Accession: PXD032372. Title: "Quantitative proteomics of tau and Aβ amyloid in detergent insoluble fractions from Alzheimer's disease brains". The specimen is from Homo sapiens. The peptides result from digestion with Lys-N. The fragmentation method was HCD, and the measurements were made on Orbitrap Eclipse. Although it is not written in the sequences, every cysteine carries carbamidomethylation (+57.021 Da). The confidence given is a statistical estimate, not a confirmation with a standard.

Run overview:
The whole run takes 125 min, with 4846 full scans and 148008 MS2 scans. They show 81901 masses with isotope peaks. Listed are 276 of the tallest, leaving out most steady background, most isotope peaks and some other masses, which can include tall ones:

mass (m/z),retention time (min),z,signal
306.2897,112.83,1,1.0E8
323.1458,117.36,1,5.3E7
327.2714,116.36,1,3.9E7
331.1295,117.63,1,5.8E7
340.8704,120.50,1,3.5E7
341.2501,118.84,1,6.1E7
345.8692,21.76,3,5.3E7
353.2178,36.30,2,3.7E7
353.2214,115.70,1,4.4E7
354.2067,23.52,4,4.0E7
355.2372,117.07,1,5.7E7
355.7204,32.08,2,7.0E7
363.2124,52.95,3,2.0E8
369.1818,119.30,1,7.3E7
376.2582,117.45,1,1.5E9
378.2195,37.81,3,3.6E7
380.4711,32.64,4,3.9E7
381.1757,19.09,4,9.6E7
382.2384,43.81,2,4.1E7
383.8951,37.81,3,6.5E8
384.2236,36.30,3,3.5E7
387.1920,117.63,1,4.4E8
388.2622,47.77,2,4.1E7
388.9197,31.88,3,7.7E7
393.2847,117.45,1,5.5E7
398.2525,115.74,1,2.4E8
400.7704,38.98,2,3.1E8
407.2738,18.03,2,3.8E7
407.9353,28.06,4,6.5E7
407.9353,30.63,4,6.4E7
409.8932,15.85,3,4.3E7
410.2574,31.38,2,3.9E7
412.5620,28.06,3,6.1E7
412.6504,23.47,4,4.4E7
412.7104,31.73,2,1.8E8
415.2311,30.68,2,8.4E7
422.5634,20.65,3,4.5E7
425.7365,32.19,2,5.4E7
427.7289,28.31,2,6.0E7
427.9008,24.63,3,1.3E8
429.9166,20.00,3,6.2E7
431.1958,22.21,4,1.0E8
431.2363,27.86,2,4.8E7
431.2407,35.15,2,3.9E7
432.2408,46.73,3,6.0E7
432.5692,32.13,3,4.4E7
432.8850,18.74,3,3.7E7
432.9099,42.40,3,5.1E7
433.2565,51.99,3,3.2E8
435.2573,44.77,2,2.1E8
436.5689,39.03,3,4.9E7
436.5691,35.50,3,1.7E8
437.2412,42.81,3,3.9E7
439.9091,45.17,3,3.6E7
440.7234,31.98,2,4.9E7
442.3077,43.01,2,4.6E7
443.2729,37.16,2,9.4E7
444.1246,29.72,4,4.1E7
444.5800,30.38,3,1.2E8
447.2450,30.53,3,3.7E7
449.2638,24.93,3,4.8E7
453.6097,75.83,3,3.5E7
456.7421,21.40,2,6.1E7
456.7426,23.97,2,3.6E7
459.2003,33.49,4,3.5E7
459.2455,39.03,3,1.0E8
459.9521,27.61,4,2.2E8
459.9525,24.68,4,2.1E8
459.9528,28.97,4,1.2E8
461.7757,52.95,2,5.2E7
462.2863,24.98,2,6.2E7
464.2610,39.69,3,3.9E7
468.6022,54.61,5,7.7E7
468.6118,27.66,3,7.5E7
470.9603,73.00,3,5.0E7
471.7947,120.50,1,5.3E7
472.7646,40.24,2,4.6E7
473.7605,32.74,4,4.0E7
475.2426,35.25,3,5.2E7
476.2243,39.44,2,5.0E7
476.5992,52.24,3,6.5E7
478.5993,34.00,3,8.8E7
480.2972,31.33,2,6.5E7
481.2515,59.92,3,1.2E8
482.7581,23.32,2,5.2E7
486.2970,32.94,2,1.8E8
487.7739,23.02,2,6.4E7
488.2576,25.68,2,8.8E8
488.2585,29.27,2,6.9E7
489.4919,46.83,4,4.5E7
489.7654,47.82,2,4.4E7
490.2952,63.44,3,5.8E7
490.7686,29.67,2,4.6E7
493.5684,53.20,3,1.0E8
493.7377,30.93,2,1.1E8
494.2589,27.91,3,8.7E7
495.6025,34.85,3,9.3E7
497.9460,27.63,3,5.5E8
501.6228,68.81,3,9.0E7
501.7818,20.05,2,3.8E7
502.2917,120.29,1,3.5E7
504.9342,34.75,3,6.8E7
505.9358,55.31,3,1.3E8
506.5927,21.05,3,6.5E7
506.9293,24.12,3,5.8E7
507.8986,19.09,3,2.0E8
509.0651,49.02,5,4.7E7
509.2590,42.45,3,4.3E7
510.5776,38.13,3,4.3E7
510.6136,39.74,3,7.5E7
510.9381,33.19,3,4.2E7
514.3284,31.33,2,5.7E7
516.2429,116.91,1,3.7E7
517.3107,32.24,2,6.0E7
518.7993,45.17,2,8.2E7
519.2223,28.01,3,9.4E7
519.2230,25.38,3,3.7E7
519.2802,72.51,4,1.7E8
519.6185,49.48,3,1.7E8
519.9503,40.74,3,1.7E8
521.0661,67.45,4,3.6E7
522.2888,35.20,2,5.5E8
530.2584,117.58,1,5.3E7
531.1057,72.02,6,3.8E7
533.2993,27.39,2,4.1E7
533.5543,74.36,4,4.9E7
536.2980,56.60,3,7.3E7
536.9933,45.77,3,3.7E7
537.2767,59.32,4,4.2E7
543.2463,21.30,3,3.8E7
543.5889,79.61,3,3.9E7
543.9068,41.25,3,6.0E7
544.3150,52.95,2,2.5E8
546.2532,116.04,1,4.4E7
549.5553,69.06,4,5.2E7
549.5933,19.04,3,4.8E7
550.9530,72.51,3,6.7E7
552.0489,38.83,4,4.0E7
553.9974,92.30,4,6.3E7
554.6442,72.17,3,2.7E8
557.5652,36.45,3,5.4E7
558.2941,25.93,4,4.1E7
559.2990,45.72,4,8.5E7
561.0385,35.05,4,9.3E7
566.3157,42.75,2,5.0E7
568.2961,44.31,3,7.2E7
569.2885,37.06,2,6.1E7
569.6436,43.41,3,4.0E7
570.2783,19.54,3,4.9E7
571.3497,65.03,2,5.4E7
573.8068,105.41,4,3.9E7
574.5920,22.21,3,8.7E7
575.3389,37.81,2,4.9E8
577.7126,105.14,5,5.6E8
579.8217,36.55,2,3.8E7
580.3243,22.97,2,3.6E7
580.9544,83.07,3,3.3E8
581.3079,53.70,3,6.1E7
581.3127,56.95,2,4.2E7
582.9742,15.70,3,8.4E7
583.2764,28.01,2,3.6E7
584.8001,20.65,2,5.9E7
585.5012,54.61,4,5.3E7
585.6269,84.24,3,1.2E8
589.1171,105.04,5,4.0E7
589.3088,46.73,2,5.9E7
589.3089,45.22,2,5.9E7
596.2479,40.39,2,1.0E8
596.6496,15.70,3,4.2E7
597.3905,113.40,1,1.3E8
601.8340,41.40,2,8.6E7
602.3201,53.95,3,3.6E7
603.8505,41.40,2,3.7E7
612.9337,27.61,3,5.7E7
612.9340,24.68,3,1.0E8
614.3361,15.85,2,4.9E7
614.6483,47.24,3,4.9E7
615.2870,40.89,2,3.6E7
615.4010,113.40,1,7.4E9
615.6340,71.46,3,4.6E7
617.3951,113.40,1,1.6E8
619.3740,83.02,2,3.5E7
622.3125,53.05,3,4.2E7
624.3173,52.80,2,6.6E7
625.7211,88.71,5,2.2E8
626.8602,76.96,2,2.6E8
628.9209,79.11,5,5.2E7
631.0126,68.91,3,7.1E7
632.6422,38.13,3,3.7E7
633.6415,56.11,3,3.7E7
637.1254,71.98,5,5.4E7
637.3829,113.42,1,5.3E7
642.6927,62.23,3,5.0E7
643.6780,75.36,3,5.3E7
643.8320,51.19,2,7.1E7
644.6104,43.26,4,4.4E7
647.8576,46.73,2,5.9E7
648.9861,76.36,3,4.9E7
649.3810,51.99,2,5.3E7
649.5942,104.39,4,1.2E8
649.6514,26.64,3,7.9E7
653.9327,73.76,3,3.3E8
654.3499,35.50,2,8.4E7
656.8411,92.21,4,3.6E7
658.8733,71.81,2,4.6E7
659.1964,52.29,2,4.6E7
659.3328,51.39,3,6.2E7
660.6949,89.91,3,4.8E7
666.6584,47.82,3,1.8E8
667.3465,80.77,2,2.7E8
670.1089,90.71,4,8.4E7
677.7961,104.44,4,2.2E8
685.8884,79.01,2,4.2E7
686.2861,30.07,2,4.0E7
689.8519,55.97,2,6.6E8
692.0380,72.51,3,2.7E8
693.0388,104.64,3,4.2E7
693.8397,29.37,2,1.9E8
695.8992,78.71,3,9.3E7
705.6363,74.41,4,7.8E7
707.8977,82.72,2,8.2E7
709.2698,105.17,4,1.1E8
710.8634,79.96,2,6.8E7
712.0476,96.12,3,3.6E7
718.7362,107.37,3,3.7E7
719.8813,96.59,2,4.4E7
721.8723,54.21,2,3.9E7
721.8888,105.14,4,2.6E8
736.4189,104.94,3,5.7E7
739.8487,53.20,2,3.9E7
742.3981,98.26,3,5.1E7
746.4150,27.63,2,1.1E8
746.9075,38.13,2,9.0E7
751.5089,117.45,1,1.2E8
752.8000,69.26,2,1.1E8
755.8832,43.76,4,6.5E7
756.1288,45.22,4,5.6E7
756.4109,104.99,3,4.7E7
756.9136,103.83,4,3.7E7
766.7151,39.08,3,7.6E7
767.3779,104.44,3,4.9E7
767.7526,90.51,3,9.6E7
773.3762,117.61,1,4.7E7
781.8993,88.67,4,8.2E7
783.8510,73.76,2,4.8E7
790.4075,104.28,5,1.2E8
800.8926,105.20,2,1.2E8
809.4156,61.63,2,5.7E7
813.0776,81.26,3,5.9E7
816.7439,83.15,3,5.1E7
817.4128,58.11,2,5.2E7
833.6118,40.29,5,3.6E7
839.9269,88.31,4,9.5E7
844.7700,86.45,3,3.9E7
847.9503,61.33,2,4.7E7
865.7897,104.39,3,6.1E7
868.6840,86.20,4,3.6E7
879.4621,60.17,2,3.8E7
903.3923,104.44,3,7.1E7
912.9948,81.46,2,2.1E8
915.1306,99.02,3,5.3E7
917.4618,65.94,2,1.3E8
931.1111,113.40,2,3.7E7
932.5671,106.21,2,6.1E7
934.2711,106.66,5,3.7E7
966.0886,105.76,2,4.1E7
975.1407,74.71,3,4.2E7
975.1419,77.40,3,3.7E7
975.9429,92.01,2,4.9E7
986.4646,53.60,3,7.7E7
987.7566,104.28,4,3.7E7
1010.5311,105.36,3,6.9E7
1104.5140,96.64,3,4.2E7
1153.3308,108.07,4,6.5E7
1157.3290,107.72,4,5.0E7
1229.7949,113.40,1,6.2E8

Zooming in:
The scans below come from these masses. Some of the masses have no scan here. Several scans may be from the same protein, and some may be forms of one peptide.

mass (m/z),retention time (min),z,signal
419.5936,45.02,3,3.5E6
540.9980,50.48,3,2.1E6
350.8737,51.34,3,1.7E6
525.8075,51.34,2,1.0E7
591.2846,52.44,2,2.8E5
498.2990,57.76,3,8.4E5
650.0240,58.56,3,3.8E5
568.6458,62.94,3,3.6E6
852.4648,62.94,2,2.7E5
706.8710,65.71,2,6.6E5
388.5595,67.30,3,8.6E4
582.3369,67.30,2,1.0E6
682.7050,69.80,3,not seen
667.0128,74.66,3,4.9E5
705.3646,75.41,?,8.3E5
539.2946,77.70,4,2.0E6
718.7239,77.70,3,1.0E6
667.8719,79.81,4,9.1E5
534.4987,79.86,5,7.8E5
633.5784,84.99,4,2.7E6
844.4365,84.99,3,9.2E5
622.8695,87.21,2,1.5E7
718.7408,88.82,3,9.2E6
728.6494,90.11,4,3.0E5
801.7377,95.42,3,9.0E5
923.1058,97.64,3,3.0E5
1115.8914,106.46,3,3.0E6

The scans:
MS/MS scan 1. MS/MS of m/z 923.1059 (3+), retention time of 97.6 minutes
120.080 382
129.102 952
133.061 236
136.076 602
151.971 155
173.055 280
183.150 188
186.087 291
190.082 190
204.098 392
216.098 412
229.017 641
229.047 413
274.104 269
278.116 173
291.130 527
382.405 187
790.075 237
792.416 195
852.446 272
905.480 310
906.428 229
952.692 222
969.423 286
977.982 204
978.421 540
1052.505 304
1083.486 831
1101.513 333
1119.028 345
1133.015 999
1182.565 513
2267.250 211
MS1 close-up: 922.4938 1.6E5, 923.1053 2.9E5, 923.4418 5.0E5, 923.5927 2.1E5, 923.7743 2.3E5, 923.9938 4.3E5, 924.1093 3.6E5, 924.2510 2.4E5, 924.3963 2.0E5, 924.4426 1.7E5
Marked peaks: y2+ +QG at 204.098, y3+ +S at 291.130, b8+ at 905.480, b17++ at 978.421, b19++ +PL at 1083.486, b20++ +V at 1133.015, b21++ +V at 1182.565, y2-H2O+ at 186.087, y3-NH3+ at 274.104, b17-H2O++ at 969.423, internal SQ at 216.098, internal YN at 278.116, Imm-F at 120.080, Imm-Y at 136.076
Putative peptide: KSAVEYNIFEGM(ox)ECHGSPLVVISQG, 0.90
Protein: Dihydropyrimidinase-related protein 1 (CRMP1, Q14194)

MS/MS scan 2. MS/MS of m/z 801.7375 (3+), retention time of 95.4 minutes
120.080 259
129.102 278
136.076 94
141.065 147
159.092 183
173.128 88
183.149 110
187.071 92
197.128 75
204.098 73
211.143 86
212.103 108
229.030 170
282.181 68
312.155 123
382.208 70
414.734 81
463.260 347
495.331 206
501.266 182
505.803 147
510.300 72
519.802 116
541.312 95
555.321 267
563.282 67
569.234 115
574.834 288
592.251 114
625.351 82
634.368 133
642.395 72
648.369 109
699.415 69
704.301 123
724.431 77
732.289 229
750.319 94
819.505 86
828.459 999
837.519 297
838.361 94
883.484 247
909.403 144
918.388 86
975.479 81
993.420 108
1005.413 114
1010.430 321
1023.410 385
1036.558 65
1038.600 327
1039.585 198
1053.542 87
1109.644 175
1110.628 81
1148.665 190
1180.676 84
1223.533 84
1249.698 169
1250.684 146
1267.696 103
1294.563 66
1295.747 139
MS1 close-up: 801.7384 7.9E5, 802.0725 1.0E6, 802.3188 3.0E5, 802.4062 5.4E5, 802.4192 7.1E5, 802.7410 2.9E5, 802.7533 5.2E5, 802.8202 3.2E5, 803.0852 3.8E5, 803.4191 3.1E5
Marked peaks: y4+ at 592.251, y6+ +GT at 750.319, y9+ +GTD at 1023.410, y11+ +SL at 1223.533, y12+ +A at 1294.563, b5+ at 495.331, b6+ +F at 642.395, b7+ +G at 699.415, b8+ +E at 828.459, b8++ at 414.734, b9++ +P at 463.260, b10+ +I at 1038.600, b10++ at 519.802, b11+ +A at 1109.644, b11++ at 555.321, b12+ +A at 1180.676, b13+ +S at 1267.696, b13++ at 634.368, y9-H2O+ at 1005.413, b13-H2O+ at 1249.698, b13-NH3+ at 1250.684, b13-H2O++ at 625.351, internal PL-CO at 183.149, internal GE at 187.071, internal PL at 211.143, internal PIA at 282.181, Imm-F at 120.080, Imm-Y at 136.076, Imm-W at 159.092
Putative peptide: KGPLVFGEPIAASLGTDGTHYWS, 0.99
Protein: Dihydropyrimidinase-related protein 1 (CRMP1, Q14194)

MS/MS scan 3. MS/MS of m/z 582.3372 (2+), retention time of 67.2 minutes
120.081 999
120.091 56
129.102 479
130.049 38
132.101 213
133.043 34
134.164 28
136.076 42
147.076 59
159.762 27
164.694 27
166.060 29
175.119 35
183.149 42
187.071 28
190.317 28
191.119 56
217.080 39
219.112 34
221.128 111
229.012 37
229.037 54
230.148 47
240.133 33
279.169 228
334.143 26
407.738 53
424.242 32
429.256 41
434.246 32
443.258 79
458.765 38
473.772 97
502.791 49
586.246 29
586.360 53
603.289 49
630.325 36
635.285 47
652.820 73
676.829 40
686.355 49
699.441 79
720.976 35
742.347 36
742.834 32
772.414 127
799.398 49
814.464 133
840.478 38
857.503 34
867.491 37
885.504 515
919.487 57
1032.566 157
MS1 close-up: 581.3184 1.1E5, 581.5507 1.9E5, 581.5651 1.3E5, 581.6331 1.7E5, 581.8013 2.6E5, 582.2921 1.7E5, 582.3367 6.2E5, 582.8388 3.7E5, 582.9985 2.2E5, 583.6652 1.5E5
Marked peaks: y1+ +L at 132.101, y2+ +F at 279.169, b5+ at 586.360, b6+ +L at 699.441, b7+ +D at 814.464, b7++ at 407.738, b8+ +A at 885.504, b8++ at 443.258, b9+ +F at 1032.566, b8-H2O+ at 867.491, b8-H2O++ at 434.246, a8+ at 857.503, internal DA at 187.071, internal AF-CO at 191.119, internal SE at 217.080, internal AF at 219.112, Imm-F at 120.081
Putative peptide: KKISELDAFL, 0.99
Protein: Proteasome activator complex subunit 1 (PSME1, Q06323)

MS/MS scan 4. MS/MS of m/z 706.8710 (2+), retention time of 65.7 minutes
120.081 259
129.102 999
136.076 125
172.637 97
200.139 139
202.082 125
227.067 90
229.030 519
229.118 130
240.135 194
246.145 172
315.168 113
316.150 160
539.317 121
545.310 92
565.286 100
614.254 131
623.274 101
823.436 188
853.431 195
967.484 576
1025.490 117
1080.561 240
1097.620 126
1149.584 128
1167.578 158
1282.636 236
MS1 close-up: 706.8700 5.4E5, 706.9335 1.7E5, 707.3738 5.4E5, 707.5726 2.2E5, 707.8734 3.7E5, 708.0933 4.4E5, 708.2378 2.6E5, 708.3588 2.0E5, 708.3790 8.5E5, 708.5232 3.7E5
Marked peaks: y2+ +NL at 246.145, b5+ at 539.317, b8+ +NEA at 853.431, b9+ +N at 967.484, b10+ +L at 1080.561, b11+ +S at 1167.578, y2-NH3+ at 229.118, y3-H2O+ at 315.168, y3-NH3+ at 316.150, b2-H2O+ at 240.135, b11-H2O+ at 1149.584
Putative peptide: KEPALNEANLSNL, 0.90
Protein: Proteasome activator complex subunit 1 (PSME1, Q06323)

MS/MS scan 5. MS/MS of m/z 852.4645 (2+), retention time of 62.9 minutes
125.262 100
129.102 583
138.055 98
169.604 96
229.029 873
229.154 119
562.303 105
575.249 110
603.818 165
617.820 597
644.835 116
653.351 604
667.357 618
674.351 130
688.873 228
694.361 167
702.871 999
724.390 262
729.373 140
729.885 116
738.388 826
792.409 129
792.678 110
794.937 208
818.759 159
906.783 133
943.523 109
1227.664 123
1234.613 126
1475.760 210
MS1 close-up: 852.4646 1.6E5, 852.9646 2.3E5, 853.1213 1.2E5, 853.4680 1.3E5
Marked peaks: y2+ +LP at 229.154, y12+ at 1227.664, b9+ at 943.523, b11+ +YQ at 1234.613, b11++ at 617.820, b12++ +V at 667.357, b13++ +A at 702.871, b14+ +A at 1475.760, b14++ at 738.388, b15++ +L at 794.937, b13-NH3++ at 694.361, b14-H2O++ at 729.373, b14-NH3++ at 729.885
Putative peptide: KSNFPARAAYQVAALP, 0.90
Protein: 2-iminobutanoate/2-iminopropanoate deaminase (RIDA, P52758)

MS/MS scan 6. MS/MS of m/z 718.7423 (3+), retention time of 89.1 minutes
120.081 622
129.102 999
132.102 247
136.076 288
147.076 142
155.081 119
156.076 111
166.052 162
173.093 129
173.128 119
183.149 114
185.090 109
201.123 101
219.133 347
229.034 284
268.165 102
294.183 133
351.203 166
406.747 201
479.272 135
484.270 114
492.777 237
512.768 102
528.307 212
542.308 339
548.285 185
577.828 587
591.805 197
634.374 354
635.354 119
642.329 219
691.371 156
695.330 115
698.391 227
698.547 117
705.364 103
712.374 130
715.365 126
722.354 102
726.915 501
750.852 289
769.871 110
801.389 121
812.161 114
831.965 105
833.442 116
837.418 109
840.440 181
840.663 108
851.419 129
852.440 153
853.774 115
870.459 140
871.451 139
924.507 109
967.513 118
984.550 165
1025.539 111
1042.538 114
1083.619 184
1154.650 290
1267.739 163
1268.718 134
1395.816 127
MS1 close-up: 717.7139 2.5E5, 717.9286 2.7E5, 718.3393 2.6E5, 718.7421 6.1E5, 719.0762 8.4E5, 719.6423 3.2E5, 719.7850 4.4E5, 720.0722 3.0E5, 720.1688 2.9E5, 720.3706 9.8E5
Marked peaks: y1+ +L at 132.102, y2+ +S at 219.133, b9+ at 984.550, b9++ at 492.777, b10+ +V at 1083.619, b10++ at 542.308, b11+ +A at 1154.650, b11++ at 577.828, b12+ +I at 1267.739, b12++ at 634.374, b13+ +Q at 1395.816, b13++ at 698.391, b14++ +G at 726.915, b16++ +PL at 831.965, y2-H2O+ at 201.123, y9-NH3+ at 870.459, b9-NH3+ at 967.513, b9-NH3++ at 484.270, b18-NH3++ at 924.507, internal GPL at 268.165
Putative peptide: KGSRIEIEAVAIQGPLTTASL, 0.90
Protein: 2-iminobutanoate/2-iminopropanoate deaminase (RIDA, P52758)

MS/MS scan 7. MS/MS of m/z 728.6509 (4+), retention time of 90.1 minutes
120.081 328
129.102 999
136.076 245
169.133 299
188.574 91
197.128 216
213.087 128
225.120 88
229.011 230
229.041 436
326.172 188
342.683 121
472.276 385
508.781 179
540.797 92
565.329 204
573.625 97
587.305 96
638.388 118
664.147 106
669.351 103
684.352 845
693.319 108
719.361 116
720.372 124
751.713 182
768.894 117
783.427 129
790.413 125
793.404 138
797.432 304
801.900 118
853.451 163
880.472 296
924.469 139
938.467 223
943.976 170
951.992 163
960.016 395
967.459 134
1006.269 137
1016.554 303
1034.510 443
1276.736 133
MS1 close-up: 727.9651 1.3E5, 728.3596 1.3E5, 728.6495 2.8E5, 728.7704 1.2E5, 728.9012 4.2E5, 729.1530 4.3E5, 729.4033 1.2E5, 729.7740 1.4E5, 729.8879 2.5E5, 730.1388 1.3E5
Marked peaks: y4+ at 472.276, y5+ +D at 587.305, y6+ +P at 684.352, y6++ at 342.683, y7+ +V at 783.427, y8+ +P at 880.472, b8+ at 853.451, b10++ +NL at 540.797, b15++ at 797.432, b18++ +PLD at 960.016, b19++ +I at 1016.554, internal PLD at 326.172
Putative peptide: KEPALNEANLSNLKAPLDIPVPDPVKE, 0.90
Protein: Proteasome activator complex subunit 1 (PSME1, Q06323)

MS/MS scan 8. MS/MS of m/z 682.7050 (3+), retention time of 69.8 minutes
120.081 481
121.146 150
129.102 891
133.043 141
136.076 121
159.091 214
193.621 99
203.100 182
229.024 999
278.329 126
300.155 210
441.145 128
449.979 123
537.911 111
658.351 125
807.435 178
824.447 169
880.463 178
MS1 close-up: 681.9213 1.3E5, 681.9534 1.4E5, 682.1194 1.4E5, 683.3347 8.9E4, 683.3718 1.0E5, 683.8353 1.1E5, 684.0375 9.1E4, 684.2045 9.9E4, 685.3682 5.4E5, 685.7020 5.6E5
Marked peaks: y2+ +PS at 203.100, y3+ +P at 300.155, b7+ at 807.435, b15++ at 824.447
Putative peptide: KLEGHELPADLPPHLVPPS, 0.60
Protein: EH domain-containing protein 1 (EHD1, Q9H4M9), if the peptide is right

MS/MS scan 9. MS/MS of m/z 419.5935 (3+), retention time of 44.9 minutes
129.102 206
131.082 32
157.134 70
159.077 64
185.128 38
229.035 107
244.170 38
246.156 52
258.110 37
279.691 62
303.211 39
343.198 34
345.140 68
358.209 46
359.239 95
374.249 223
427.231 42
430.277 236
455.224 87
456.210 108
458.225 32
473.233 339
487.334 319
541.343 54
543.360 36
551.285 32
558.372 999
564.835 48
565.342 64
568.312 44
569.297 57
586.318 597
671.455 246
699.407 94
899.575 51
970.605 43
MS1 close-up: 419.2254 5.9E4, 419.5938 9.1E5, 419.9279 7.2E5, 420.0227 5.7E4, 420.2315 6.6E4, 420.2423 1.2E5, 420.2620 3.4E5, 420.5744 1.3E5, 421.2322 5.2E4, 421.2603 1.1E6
Marked peaks: y2+ +RK at 303.211, y3+ +A at 374.249, y4+ +L at 487.334, y4++ at 244.170, y5+ +A at 558.372, y5++ at 279.691, y6+ +I at 671.455, y8+ +DI at 899.575, y9+ +A at 970.605, y11++ +SA at 564.835, b4+ at 358.209, b5+ +D at 473.233, b6+ +I at 586.318, b7+ +I at 699.407, y1-H2O+ at 129.102, y5-NH3+ at 541.343, b5-H2O+ at 455.224, b5-NH3+ at 456.210, b6-H2O+ at 568.312, b6-NH3+ at 569.297, internal SA-CO at 131.082, internal IA-CO at 157.134, internal SA at 159.077, internal IA at 185.128, internal AAD at 258.110, internal SAAD at 345.140, y11++ M+1 at 565.342
Putative peptide: KSAADIIALARK, 0.99
Protein: Dihydropyrimidinase-related protein 1 (CRMP1, Q14194)

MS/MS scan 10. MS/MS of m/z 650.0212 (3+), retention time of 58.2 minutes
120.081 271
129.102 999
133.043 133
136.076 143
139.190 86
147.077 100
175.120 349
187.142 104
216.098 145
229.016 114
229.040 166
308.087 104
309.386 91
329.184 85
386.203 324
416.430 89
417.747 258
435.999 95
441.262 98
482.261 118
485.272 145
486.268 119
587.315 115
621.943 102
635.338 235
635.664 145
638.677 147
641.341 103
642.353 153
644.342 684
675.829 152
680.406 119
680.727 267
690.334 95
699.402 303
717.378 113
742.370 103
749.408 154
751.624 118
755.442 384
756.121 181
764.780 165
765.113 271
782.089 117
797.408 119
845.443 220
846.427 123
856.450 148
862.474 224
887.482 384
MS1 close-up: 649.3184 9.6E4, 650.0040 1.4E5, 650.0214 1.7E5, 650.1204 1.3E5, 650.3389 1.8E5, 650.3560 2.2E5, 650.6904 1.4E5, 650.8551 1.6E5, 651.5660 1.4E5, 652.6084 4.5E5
Marked peaks: none made
Putative peptide: unidentified

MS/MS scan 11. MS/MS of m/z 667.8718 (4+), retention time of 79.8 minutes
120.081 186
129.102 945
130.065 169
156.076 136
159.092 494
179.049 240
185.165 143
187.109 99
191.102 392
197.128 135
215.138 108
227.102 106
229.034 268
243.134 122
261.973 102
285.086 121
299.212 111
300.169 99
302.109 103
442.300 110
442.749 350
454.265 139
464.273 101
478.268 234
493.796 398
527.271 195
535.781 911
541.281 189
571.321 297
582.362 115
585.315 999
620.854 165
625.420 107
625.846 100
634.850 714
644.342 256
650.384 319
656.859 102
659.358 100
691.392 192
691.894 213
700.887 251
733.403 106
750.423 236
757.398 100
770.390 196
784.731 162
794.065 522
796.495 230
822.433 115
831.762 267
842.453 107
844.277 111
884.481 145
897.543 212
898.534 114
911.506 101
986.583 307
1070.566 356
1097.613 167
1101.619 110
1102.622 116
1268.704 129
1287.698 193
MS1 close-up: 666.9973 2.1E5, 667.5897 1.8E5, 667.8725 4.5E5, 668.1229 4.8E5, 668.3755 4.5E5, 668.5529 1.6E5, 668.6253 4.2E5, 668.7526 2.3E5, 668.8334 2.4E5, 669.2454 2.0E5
Marked peaks: y2+ +TA at 191.102, y9+ at 986.583, y9++ at 493.796, y10+ +D at 1101.619, y11+ +W at 1287.698, y11++ at 644.342, y12++ +I at 700.887, y13++ +V at 750.423, b6+ at 625.420, b9+ +GSD at 884.481, b9++ at 442.749, b10++ +A at 478.268, b11+ +D at 1070.566, b11++ at 535.781, b12++ +V at 585.315, b13+ +V at 1268.704, b13++ at 634.850, b14++ +I at 691.392, y12-H2O++ at 691.894, b11-NH3++ at 527.271, b13-H2O++ at 625.846, internal TI-H2O at 197.128, internal TI at 215.138, internal IW at 300.169, internal PDKL at 454.265, internal PDKLK at 582.362, Imm-W at 159.092, y10+ M+1 at 1102.622
Putative peptide: KGRIAVGSDADVVIWDPDKLKTITA, 0.90
Protein: Dihydropyrimidinase-related protein 1 (CRMP1, Q14194)

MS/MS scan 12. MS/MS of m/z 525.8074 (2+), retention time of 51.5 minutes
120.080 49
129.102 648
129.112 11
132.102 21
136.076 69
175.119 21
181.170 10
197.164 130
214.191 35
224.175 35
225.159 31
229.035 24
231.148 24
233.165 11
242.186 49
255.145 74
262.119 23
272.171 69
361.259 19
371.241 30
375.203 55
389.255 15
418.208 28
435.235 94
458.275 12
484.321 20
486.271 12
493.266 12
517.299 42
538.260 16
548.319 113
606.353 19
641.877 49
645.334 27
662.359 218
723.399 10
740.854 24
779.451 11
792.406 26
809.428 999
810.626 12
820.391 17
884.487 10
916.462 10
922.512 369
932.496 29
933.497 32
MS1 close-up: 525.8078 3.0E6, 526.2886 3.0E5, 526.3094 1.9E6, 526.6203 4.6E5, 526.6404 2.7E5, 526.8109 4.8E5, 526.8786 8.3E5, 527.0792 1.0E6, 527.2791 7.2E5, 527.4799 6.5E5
Marked peaks: y1+ +R at 175.119, y2+ +P at 272.171, y3+ +Y at 435.235, y4+ +L at 548.319, y5+ +N at 662.359, y6+ +F at 809.428, y7+ +I at 922.512, b2+ +KI at 242.186, b3+ +F at 389.255, b6+ +NLY at 779.451, y2-NH3+ at 255.145, y3-NH3+ at 418.208, y5-NH3+ at 645.334, y6-NH3+ at 792.406, b2-H2O+ at 224.175, b2-NH3+ at 225.159, b3-H2O+ at 371.241, b4-NH3+ at 486.271, a2+ at 214.191, a3+ at 361.259, parent-NH3++ at 517.299, internal FN at 262.119, internal IFN at 375.203, Imm-F at 120.080, Imm-R at 129.112, Imm-Y at 136.076
Putative peptide: KIFNLYPR, 0.99
Protein: Dihydropyrimidinase-related protein 1 (CRMP1, Q14194) (or a close relative)

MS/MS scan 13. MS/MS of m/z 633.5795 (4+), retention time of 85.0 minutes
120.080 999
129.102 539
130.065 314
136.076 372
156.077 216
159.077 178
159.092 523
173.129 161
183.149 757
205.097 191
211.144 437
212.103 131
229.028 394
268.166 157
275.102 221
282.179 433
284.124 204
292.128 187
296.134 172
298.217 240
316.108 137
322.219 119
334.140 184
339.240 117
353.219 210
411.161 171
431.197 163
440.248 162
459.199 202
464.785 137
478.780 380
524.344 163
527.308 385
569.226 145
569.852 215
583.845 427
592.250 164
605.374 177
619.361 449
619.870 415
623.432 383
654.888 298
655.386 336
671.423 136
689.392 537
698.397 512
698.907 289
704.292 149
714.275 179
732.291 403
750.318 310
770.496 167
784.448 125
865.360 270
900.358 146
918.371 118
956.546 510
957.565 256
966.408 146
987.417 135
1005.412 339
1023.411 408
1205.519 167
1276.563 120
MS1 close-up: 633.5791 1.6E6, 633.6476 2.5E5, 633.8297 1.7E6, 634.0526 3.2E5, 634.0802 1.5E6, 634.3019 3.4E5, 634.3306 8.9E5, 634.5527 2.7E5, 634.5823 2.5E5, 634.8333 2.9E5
Relative to scan 2, this peptide measures about 128.10 Da heavier. The peaks in common include scan 2's y4+, y6+ and y9+. Shifted by that mass, divided by the ion's charge: scan 2's b5+ to 623.432 (b6+ here), b6+ to 770.496 (b7+ here), b8+ to 956.546 (b9+ here), b8++ to 478.780 (b9++ here), b9++ to 527.308 (b10++ here).
Marked peaks: y2+ +WS at 292.128, y4+ +HY at 592.250, y6+ +GT at 750.318, y7+ +D at 865.360, y8+ +T at 966.408, y9+ +G at 1023.411, b2++ +KK at 129.102, b6+ at 623.432, b7+ +F at 770.496, b9+ +GE at 956.546, b9++ at 478.780, b10++ +P at 527.308, b11++ +I at 583.845, b12++ +A at 619.361, b13++ +A at 654.888, b14++ +S at 698.397, y9-H2O+ at 1005.412, y11-H2O+ at 1205.519, y12-H2O+ at 1276.563, b14-H2O++ at 689.392, internal AS at 159.077, internal PL-CO at 183.149, internal FG at 205.097, internal PL at 211.144, internal GPL at 268.166, internal PIA at 282.179, internal GEP at 284.124, internal GTH at 296.134, internal FGE at 334.140, internal PIAA at 353.219, internal DGTH at 411.161, internal PIAAS at 440.248, internal GTHY at 459.199, Imm-F at 120.080, Imm-Y at 136.076, Imm-W at 159.092, b13++ M+1 at 655.386
Putative peptide: KKGPLVFGEPIAASLGTDGTHYWS, 0.99
Protein: Dihydropyrimidinase-related protein 1 (CRMP1, Q14194)

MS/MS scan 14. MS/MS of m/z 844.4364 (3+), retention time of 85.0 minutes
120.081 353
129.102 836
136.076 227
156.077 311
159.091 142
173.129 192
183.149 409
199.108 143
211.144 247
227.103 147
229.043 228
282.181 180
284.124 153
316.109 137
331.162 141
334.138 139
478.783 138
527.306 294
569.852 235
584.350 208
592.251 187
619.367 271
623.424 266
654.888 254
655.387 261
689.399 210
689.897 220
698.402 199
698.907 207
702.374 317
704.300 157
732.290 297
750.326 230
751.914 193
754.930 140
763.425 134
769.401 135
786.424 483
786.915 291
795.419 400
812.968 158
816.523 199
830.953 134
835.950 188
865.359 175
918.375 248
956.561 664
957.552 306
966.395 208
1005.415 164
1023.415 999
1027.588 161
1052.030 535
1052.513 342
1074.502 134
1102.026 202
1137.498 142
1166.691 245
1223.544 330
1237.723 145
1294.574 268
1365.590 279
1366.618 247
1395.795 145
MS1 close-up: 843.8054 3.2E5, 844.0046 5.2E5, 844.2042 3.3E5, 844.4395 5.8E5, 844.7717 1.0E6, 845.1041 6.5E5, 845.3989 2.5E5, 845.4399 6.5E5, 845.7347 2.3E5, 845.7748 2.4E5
The same neutral mass as scan 13, in a different charge state and at about the same time. Shared peaks include scan 13's b12++, b13++, b14++, y4+, y6+, y7+, y8+ and y9+.
Marked peaks: y4+ at 592.251, y6+ +GT at 750.326, y7+ +D at 865.359, y8+ +T at 966.395, y9+ +G at 1023.415, y11+ +SL at 1223.544, y12+ +A at 1294.574, y13+ +A at 1365.590, b2++ +KK at 129.102, b6+ at 623.424, b9+ +FGE at 956.561, b9++ at 478.783, b10++ +P at 527.306, b11+ +I at 1166.691, b12+ +A at 1237.723, b12++ at 619.367, b13++ +A at 654.888, b14+ +S at 1395.795, b14++ at 698.402, y9-H2O+ at 1005.415, y20-H2O++ at 1052.030, b14-H2O++ at 689.399, b14-NH3++ at 689.897, internal PL-CO at 183.149, internal EP-CO at 199.108, internal PL at 211.144, internal EP at 227.103, internal PIA at 282.181, internal GEP at 284.124, internal FGE at 334.138, Imm-F at 120.081, Imm-Y at 136.076, Imm-W at 159.091, b13++ M+1 at 655.387, b14++ M+1 at 698.907
Putative peptide: KKGPLVFGEPIAASLGTDGTHYWS, 0.99
Protein: Dihydropyrimidinase-related protein 1 (CRMP1, Q14194)

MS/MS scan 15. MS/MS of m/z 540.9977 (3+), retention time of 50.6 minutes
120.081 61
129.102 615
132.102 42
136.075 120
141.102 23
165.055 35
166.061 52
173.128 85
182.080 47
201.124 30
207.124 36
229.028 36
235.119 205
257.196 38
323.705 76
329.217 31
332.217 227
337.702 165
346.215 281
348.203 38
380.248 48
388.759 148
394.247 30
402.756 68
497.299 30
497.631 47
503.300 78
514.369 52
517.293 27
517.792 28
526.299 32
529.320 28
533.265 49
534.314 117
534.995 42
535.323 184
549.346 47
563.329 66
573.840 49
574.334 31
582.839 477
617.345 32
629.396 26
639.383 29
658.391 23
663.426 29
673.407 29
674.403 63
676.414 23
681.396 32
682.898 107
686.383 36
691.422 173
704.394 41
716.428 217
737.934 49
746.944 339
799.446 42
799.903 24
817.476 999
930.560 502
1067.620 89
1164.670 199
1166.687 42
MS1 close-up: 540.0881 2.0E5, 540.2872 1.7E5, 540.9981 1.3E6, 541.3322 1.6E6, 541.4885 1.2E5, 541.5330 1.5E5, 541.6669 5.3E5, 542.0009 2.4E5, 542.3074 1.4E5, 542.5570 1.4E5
Marked peaks: y1+ +I at 132.102, y4+ +RLL at 514.369, y5+ +D at 629.396, y6+ +S at 716.428, y7+ +T at 817.476, y8+ +I at 930.560, y9+ +H at 1067.620, y9++ at 534.314, y10+ +P at 1164.670, y10++ at 582.839, y11++ +I at 639.383, y12++ +S at 682.898, y13++ +K at 746.944, b2+ +KK at 257.196, b2++ at 129.102, b6+ at 691.422, b6++ at 346.215, b7++ +I at 402.756, y10-H2O++ at 573.840, y13-H2O++ at 737.934, b6-H2O+ at 673.407, b6-NH3+ at 674.403, b6-NH3++ at 337.702, b7-NH3++ at 394.247, a6+ at 663.426, parent-H2O+++ at 534.995, parent-NH3+++ at 535.323, internal SI-CO at 173.128, internal SI at 201.124, internal PH-CO at 207.124, internal PH at 235.119, internal KSI at 329.217, internal IPH at 348.203
Putative peptide: KKSIPHITSDRLLI, 0.99
Protein: Dihydropyrimidinase-related protein 1 (CRMP1, Q14194)

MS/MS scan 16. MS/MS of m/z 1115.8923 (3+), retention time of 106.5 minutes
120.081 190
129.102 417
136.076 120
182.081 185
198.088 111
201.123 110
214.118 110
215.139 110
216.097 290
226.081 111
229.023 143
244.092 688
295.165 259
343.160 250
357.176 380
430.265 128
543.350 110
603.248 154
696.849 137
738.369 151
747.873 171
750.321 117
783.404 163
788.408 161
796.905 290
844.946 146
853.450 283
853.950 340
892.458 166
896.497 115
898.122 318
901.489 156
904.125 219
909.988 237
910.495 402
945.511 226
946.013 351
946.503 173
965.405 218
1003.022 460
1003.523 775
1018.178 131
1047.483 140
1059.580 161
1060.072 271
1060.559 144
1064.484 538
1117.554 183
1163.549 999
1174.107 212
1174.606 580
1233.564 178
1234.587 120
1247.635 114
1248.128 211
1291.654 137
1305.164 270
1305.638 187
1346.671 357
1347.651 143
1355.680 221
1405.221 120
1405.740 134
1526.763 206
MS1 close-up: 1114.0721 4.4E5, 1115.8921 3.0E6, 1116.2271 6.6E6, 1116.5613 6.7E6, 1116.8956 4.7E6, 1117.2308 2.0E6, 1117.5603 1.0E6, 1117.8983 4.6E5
Marked peaks: y1+ +Y at 182.081, y2+ +I at 295.165, y6+ at 738.369, b6+ at 603.248, b7+ +F at 750.321, b9+ +TN at 965.405, b10+ +V at 1064.484, b11+ +V at 1163.549, b12+ +K at 1291.654, b13++ +T at 696.849, b15++ +TV at 796.905, b16++ +L at 853.450, b17++ +L at 909.988, b18++ +A at 945.511, b19++ +D at 1003.022, b20++ +I at 1059.580, b22++ +ND at 1174.107, b23++ +F at 1247.635, b15-NH3++ at 788.408, b16-NH3++ at 844.946, b17-NH3++ at 901.489, b25-NH3++ at 1346.671, internal DIN at 343.160, internal NEI at 357.176, internal VKTT at 430.265, Imm-F at 120.081, Imm-Y at 136.076, b16++ M+1 at 853.950, b17++ M+1 at 910.495, b18++ M+1 at 946.013, b19++ M+1 at 1003.523, b22++ M+1 at 1174.606, b23++ M+1 at 1248.128
Putative peptide: KAAGCDFTNVVKTTVLLADINDFNTVNEIY, 0.99
Protein: 2-iminobutanoate/2-iminopropanoate deaminase (RIDA, P52758)

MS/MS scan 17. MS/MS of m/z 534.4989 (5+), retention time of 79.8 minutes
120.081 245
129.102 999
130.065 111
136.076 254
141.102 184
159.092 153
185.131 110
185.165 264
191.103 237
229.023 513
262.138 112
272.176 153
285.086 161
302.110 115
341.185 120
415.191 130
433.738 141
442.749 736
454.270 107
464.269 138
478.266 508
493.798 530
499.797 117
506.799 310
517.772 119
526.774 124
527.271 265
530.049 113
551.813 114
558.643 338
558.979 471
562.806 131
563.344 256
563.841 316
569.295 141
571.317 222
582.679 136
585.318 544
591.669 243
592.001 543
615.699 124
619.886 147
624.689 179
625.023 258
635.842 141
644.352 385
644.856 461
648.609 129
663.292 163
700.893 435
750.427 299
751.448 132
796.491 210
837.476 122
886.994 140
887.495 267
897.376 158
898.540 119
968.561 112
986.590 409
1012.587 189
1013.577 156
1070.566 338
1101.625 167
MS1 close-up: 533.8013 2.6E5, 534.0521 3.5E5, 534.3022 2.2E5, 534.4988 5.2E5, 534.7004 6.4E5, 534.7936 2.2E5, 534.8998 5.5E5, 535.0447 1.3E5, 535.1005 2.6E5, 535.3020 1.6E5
Same neutral mass as scan 11, in a different charge state and at about the same time. Recurring here: that scan's b12++, y2+, y9+, y9++, y10+, y11++, y12++ and y13++.
Marked peaks: y2+ +TA at 191.103, y9+ at 986.590, y9++ at 493.798, y10+ +D at 1101.625, y11++ +W at 644.352, y12++ +I at 700.893, y13++ +V at 750.427, b9++ at 442.749, b10++ +A at 478.266, b11+ +D at 1070.566, b12++ +V at 585.318, y11-NH3++ at 635.842, b11-H2O++ at 526.774, b11-NH3++ at 527.271, internal PDK at 341.185, Imm-W at 159.092, y11++ M+1 at 644.856
Putative peptide: KGRIAVGSDADVVIWDPDKLKTITA, 0.90
Protein: Dihydropyrimidinase-related protein 1 (CRMP1, Q14194)

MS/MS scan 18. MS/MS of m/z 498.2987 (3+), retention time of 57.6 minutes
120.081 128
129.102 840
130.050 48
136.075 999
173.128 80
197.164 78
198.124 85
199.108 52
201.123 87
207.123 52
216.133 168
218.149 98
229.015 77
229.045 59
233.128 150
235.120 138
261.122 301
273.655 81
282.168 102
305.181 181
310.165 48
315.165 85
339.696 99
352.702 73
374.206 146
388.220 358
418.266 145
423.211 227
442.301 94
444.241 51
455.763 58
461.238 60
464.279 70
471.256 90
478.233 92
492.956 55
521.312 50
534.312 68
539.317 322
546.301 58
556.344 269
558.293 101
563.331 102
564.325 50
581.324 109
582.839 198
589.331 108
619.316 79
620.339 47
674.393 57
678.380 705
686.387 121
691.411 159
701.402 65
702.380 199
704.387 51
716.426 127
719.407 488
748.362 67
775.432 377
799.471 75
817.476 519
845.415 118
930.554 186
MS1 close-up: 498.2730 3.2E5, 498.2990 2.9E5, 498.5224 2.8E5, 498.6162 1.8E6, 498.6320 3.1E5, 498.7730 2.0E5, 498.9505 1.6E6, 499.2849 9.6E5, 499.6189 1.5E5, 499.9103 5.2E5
Relative to scan 15, this peptide measures about 128.10 Da lighter. Shared peaks include scan 15's y6+, y7+, y8+, y9++ and y10++. Moved by the same mass, divided by the ion's charge: that scan's b6+ to 563.331 (b5+ here), b6++ to 282.168 (b5++ here).
Marked peaks: y6+ at 716.426, y7+ +T at 817.476, y8+ +I at 930.554, y9++ +H at 534.312, y10++ +P at 582.839, b2+ +KS at 216.133, b5+ +IPH at 563.331, b5++ at 282.168, y7-H2O+ at 799.471, b2-H2O+ at 198.124, b2-NH3+ at 199.108, b5-NH3+ at 546.301, b5-NH3++ at 273.655
Putative peptide: KSIPHITSDRLLI, 0.99
Protein: Dihydropyrimidinase-related protein 1 (CRMP1, Q14194)
Apparently also in the isolation window: KITVNYPPYISKA (3+), giving y2+ at 218.149, y3+ at 305.181, y4+ at 418.266, b4+ at 442.301, b5+ at 556.344, y5+ at 581.324, y6+ at 678.380, b6+ at 719.407, y7+ at 775.432

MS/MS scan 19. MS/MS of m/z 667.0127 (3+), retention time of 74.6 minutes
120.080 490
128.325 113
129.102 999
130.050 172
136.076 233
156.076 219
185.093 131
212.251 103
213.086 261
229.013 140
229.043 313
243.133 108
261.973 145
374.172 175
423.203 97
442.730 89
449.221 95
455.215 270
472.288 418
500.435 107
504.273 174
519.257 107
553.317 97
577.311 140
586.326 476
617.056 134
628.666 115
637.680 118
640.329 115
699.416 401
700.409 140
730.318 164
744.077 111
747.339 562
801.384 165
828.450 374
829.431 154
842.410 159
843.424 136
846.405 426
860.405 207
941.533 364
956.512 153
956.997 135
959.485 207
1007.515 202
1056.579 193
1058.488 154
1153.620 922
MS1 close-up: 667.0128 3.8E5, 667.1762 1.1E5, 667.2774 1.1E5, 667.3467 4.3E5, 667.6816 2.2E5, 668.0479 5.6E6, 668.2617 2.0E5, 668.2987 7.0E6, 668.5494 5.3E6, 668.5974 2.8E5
Marked peaks: y4+ at 472.288, y5+ +N at 586.326, y6+ +L at 699.416, y7+ +E at 828.450, y8+ +L at 941.533, y9+ +D at 1056.579, y10+ +P at 1153.620, y10++ at 577.311, b4+ at 519.257, b6+ +NN at 747.339, b6++ at 374.172, b7+ +V at 846.405, b9+ +PD at 1058.488, b6-NH3+ at 730.318, internal PD-CO at 185.093, internal PD at 213.086, internal LE at 243.133, internal PDLE at 455.215, Imm-F at 120.080
Putative peptide: KENFNNVPDLELNPIRS, 0.99
Protein: Calcineurin B homologous protein 3 (TESC, Q96BS2)

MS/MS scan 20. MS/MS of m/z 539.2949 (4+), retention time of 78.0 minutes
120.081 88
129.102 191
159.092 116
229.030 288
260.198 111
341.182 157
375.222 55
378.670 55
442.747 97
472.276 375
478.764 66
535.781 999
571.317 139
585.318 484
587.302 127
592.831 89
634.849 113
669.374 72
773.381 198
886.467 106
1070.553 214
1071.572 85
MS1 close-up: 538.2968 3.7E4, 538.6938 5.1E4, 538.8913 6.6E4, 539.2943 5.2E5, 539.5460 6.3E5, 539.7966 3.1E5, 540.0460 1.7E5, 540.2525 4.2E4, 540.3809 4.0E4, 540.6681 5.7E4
Compared with scan 11, this peptide measures about 514.31 Da lighter. Shared peaks include scan 11's b9++, b11+, b11++, b12++ and b13++. Moved by the same mass: scan 11's y9+ to 472.276 (y4+ here), y10+ to 587.302 (y5+ here), y11+ to 773.381 (y6+ here).
Marked peaks: y2+ +KL at 260.198, y3+ +D at 375.222, y4+ +P at 472.276, y5+ +D at 587.302, y6+ +W at 773.381, y7+ +I at 886.467, b9++ at 442.747, b11+ +AD at 1070.553, b11++ at 535.781, b12++ +V at 585.318, b13++ +V at 634.849, internal PDK at 341.182, Imm-W at 159.092
Putative peptide: KGRIAVGSDADVVIWDPDKL, 0.90
Protein: Dihydropyrimidinase-related protein 1 (CRMP1, Q14194)

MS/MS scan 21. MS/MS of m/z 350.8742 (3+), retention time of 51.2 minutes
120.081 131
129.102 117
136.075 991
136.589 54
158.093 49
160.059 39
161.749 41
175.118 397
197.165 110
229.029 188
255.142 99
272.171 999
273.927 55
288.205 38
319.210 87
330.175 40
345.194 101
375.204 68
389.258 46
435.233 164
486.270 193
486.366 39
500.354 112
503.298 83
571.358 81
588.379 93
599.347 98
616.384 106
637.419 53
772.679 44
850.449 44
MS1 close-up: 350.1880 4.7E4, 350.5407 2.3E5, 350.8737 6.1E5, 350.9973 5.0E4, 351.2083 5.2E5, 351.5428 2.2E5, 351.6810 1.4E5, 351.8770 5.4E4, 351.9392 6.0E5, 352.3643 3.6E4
The same neutral mass as scan 12, at another charge and at about the same time. Recurring here: scan 12's b3+, y1+, y2+ and y3+.
Marked peaks: y1+ +R at 175.118, y2+ +P at 272.171, y2++ at 136.589, y3+ +Y at 435.233, b3+ +KIF at 389.258, b4+ +N at 503.298, b5+ +L at 616.384, y1-NH3+ at 158.093, y2-NH3+ at 255.142, b4-NH3+ at 486.270, b5-NH3+ at 599.347, parent-NH3+++ at 345.194, internal IFN at 375.204, Imm-F at 120.081, Imm-Y at 136.075
Putative peptide: KIFNLYPR, 0.99
Protein: Dihydropyrimidinase-related protein 1 (CRMP1, Q14194) (or a close relative)

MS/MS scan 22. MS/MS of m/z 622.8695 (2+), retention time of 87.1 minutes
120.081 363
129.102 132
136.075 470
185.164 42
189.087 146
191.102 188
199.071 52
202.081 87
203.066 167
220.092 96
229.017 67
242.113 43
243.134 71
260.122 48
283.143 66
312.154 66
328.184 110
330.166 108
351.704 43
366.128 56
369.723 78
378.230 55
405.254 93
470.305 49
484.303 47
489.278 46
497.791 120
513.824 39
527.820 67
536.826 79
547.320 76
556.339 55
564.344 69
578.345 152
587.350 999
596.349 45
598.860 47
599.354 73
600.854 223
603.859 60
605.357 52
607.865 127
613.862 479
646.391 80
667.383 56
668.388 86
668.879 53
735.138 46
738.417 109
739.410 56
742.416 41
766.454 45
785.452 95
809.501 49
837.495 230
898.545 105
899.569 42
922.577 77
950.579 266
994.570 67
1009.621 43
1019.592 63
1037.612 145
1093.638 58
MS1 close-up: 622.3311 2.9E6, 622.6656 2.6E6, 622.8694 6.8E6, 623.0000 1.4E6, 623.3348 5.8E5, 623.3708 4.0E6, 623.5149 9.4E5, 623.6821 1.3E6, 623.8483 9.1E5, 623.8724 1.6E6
Marked peaks: y2+ +TA at 191.102, y6+ at 646.391, b3+ +(ac)-SSL at 330.166, b5+ +IR at 599.354, b6++ +R at 378.230, b8++ +VI at 484.303, b9++ +S at 527.820, b10++ +T at 578.345, y3-H2O+ at 260.122, y8-NH3+ at 898.545, b2-H2O+ at 199.071, b3-H2O+ at 312.154, b6-NH3+ at 738.417, b7-NH3+ at 837.495, b8-NH3+ at 950.579, b9-NH3+ at 1037.612, a2+ at 189.087, parent-H2O++ at 613.862, internal SLIR at 470.305
Putative peptide: (ac)-SSLIRRVISTA, 0.99
Protein: 2-iminobutanoate/2-iminopropanoate deaminase (RIDA, P52758)
Apparently also in the isolation window: KKNPQAVLDVLEFYNS (3+), giving y2+ at 220.092, b5+ at 596.349, b6+ at 667.383, b7+ at 766.454, b9+ at 994.570, b10+ at 1093.638

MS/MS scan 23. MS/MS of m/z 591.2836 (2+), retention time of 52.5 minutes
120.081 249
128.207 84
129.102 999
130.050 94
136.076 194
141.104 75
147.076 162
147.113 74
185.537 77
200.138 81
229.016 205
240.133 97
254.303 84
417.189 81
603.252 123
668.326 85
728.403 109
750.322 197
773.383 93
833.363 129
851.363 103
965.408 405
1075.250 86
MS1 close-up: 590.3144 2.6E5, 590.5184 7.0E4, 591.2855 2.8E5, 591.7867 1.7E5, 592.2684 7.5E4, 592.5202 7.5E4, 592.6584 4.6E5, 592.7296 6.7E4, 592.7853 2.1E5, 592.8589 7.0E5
Relative to scan 16, the neutral mass is about 2164.10 Da lighter. The peaks in common include scan 16's b6+, b7+ and b9+.
Marked peaks: b2+ +KA at 200.138, b6+ at 603.252, b7+ +F at 750.322, b8+ +T at 851.363, b9+ +N at 965.408, b8-H2O+ at 833.363, Imm-F at 120.081
Putative peptide: KAAGCDFTNVV, 0.99
Protein: 2-iminobutanoate/2-iminopropanoate deaminase (RIDA, P52758)

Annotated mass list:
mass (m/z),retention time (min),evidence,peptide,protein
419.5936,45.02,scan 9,KSAADIIALARK,CRMP1
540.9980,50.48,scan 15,KKSIPHITSDRLLI,CRMP1
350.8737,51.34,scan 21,KIFNLYPR,CRMP1 (or a close relative)
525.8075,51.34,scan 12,KIFNLYPR,CRMP1 (or a close relative)
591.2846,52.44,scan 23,KAAGCDFTNVV,RIDA
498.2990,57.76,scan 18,KSIPHITSDRLLI,CRMP1
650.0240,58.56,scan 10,unassigned,-
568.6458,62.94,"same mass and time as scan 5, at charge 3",KSNFPARAAYQVAALP,RIDA
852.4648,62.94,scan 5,KSNFPARAAYQVAALP,RIDA
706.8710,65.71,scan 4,KEPALNEANLSNL,PSME1
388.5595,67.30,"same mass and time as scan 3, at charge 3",KKISELDAFL,PSME1
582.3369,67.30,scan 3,KKISELDAFL,PSME1
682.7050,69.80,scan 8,KLEGHELPADLPPHLVPPS (uncertain),"EHD1, if the peptide is right"
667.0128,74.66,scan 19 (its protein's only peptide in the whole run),KENFNNVPDLELNPIRS,TESC (rests on one peptide)
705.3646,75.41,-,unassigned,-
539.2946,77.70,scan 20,KGRIAVGSDADVVIWDPDKL,CRMP1
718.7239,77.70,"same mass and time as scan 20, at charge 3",KGRIAVGSDADVVIWDPDKL,CRMP1
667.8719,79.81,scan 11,KGRIAVGSDADVVIWDPDKLKTITA,CRMP1
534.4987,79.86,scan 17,KGRIAVGSDADVVIWDPDKLKTITA,CRMP1
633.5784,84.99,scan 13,KKGPLVFGEPIAASLGTDGTHYWS,CRMP1
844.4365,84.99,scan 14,KKGPLVFGEPIAASLGTDGTHYWS,CRMP1
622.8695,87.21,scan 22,(ac)-SSLIRRVISTA,RIDA
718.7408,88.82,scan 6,KGSRIEIEAVAIQGPLTTASL,RIDA
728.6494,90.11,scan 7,KEPALNEANLSNLKAPLDIPVPDPVKE,PSME1
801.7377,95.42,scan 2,KGPLVFGEPIAASLGTDGTHYWS,CRMP1
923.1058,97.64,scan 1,KSAVEYNIFEGM(ox)ECHGSPLVVISQG,CRMP1
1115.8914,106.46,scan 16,KAAGCDFTNVVKTTVLLADINDFNTVNEIY,RIDA

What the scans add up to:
- Scans 1, 2, 9, 11, 12, 13, 14, 15, 17, 18, 20 and 21: 9 peptides of Dihydropyrimidinase-related protein 1 (CRMP1, Q14194). These scans cover residues 6-19, 258-292, 390-422 and 426-450 of its 572 residues. 1 of the peptides could also come from a close relative.
- Scans 3, 4 and 7: 3 peptides of Proteasome activator complex subunit 1 (PSME1, Q06323). These scans cover residues 35-71 of its 249 residues.
- Scans 5, 6, 16, 22 and 23: 5 peptides of 2-iminobutanoate/2-iminopropanoate deaminase (RIDA, P52758). These scans cover residues 2-12, 67-96 and 101-137 of its 137 residues.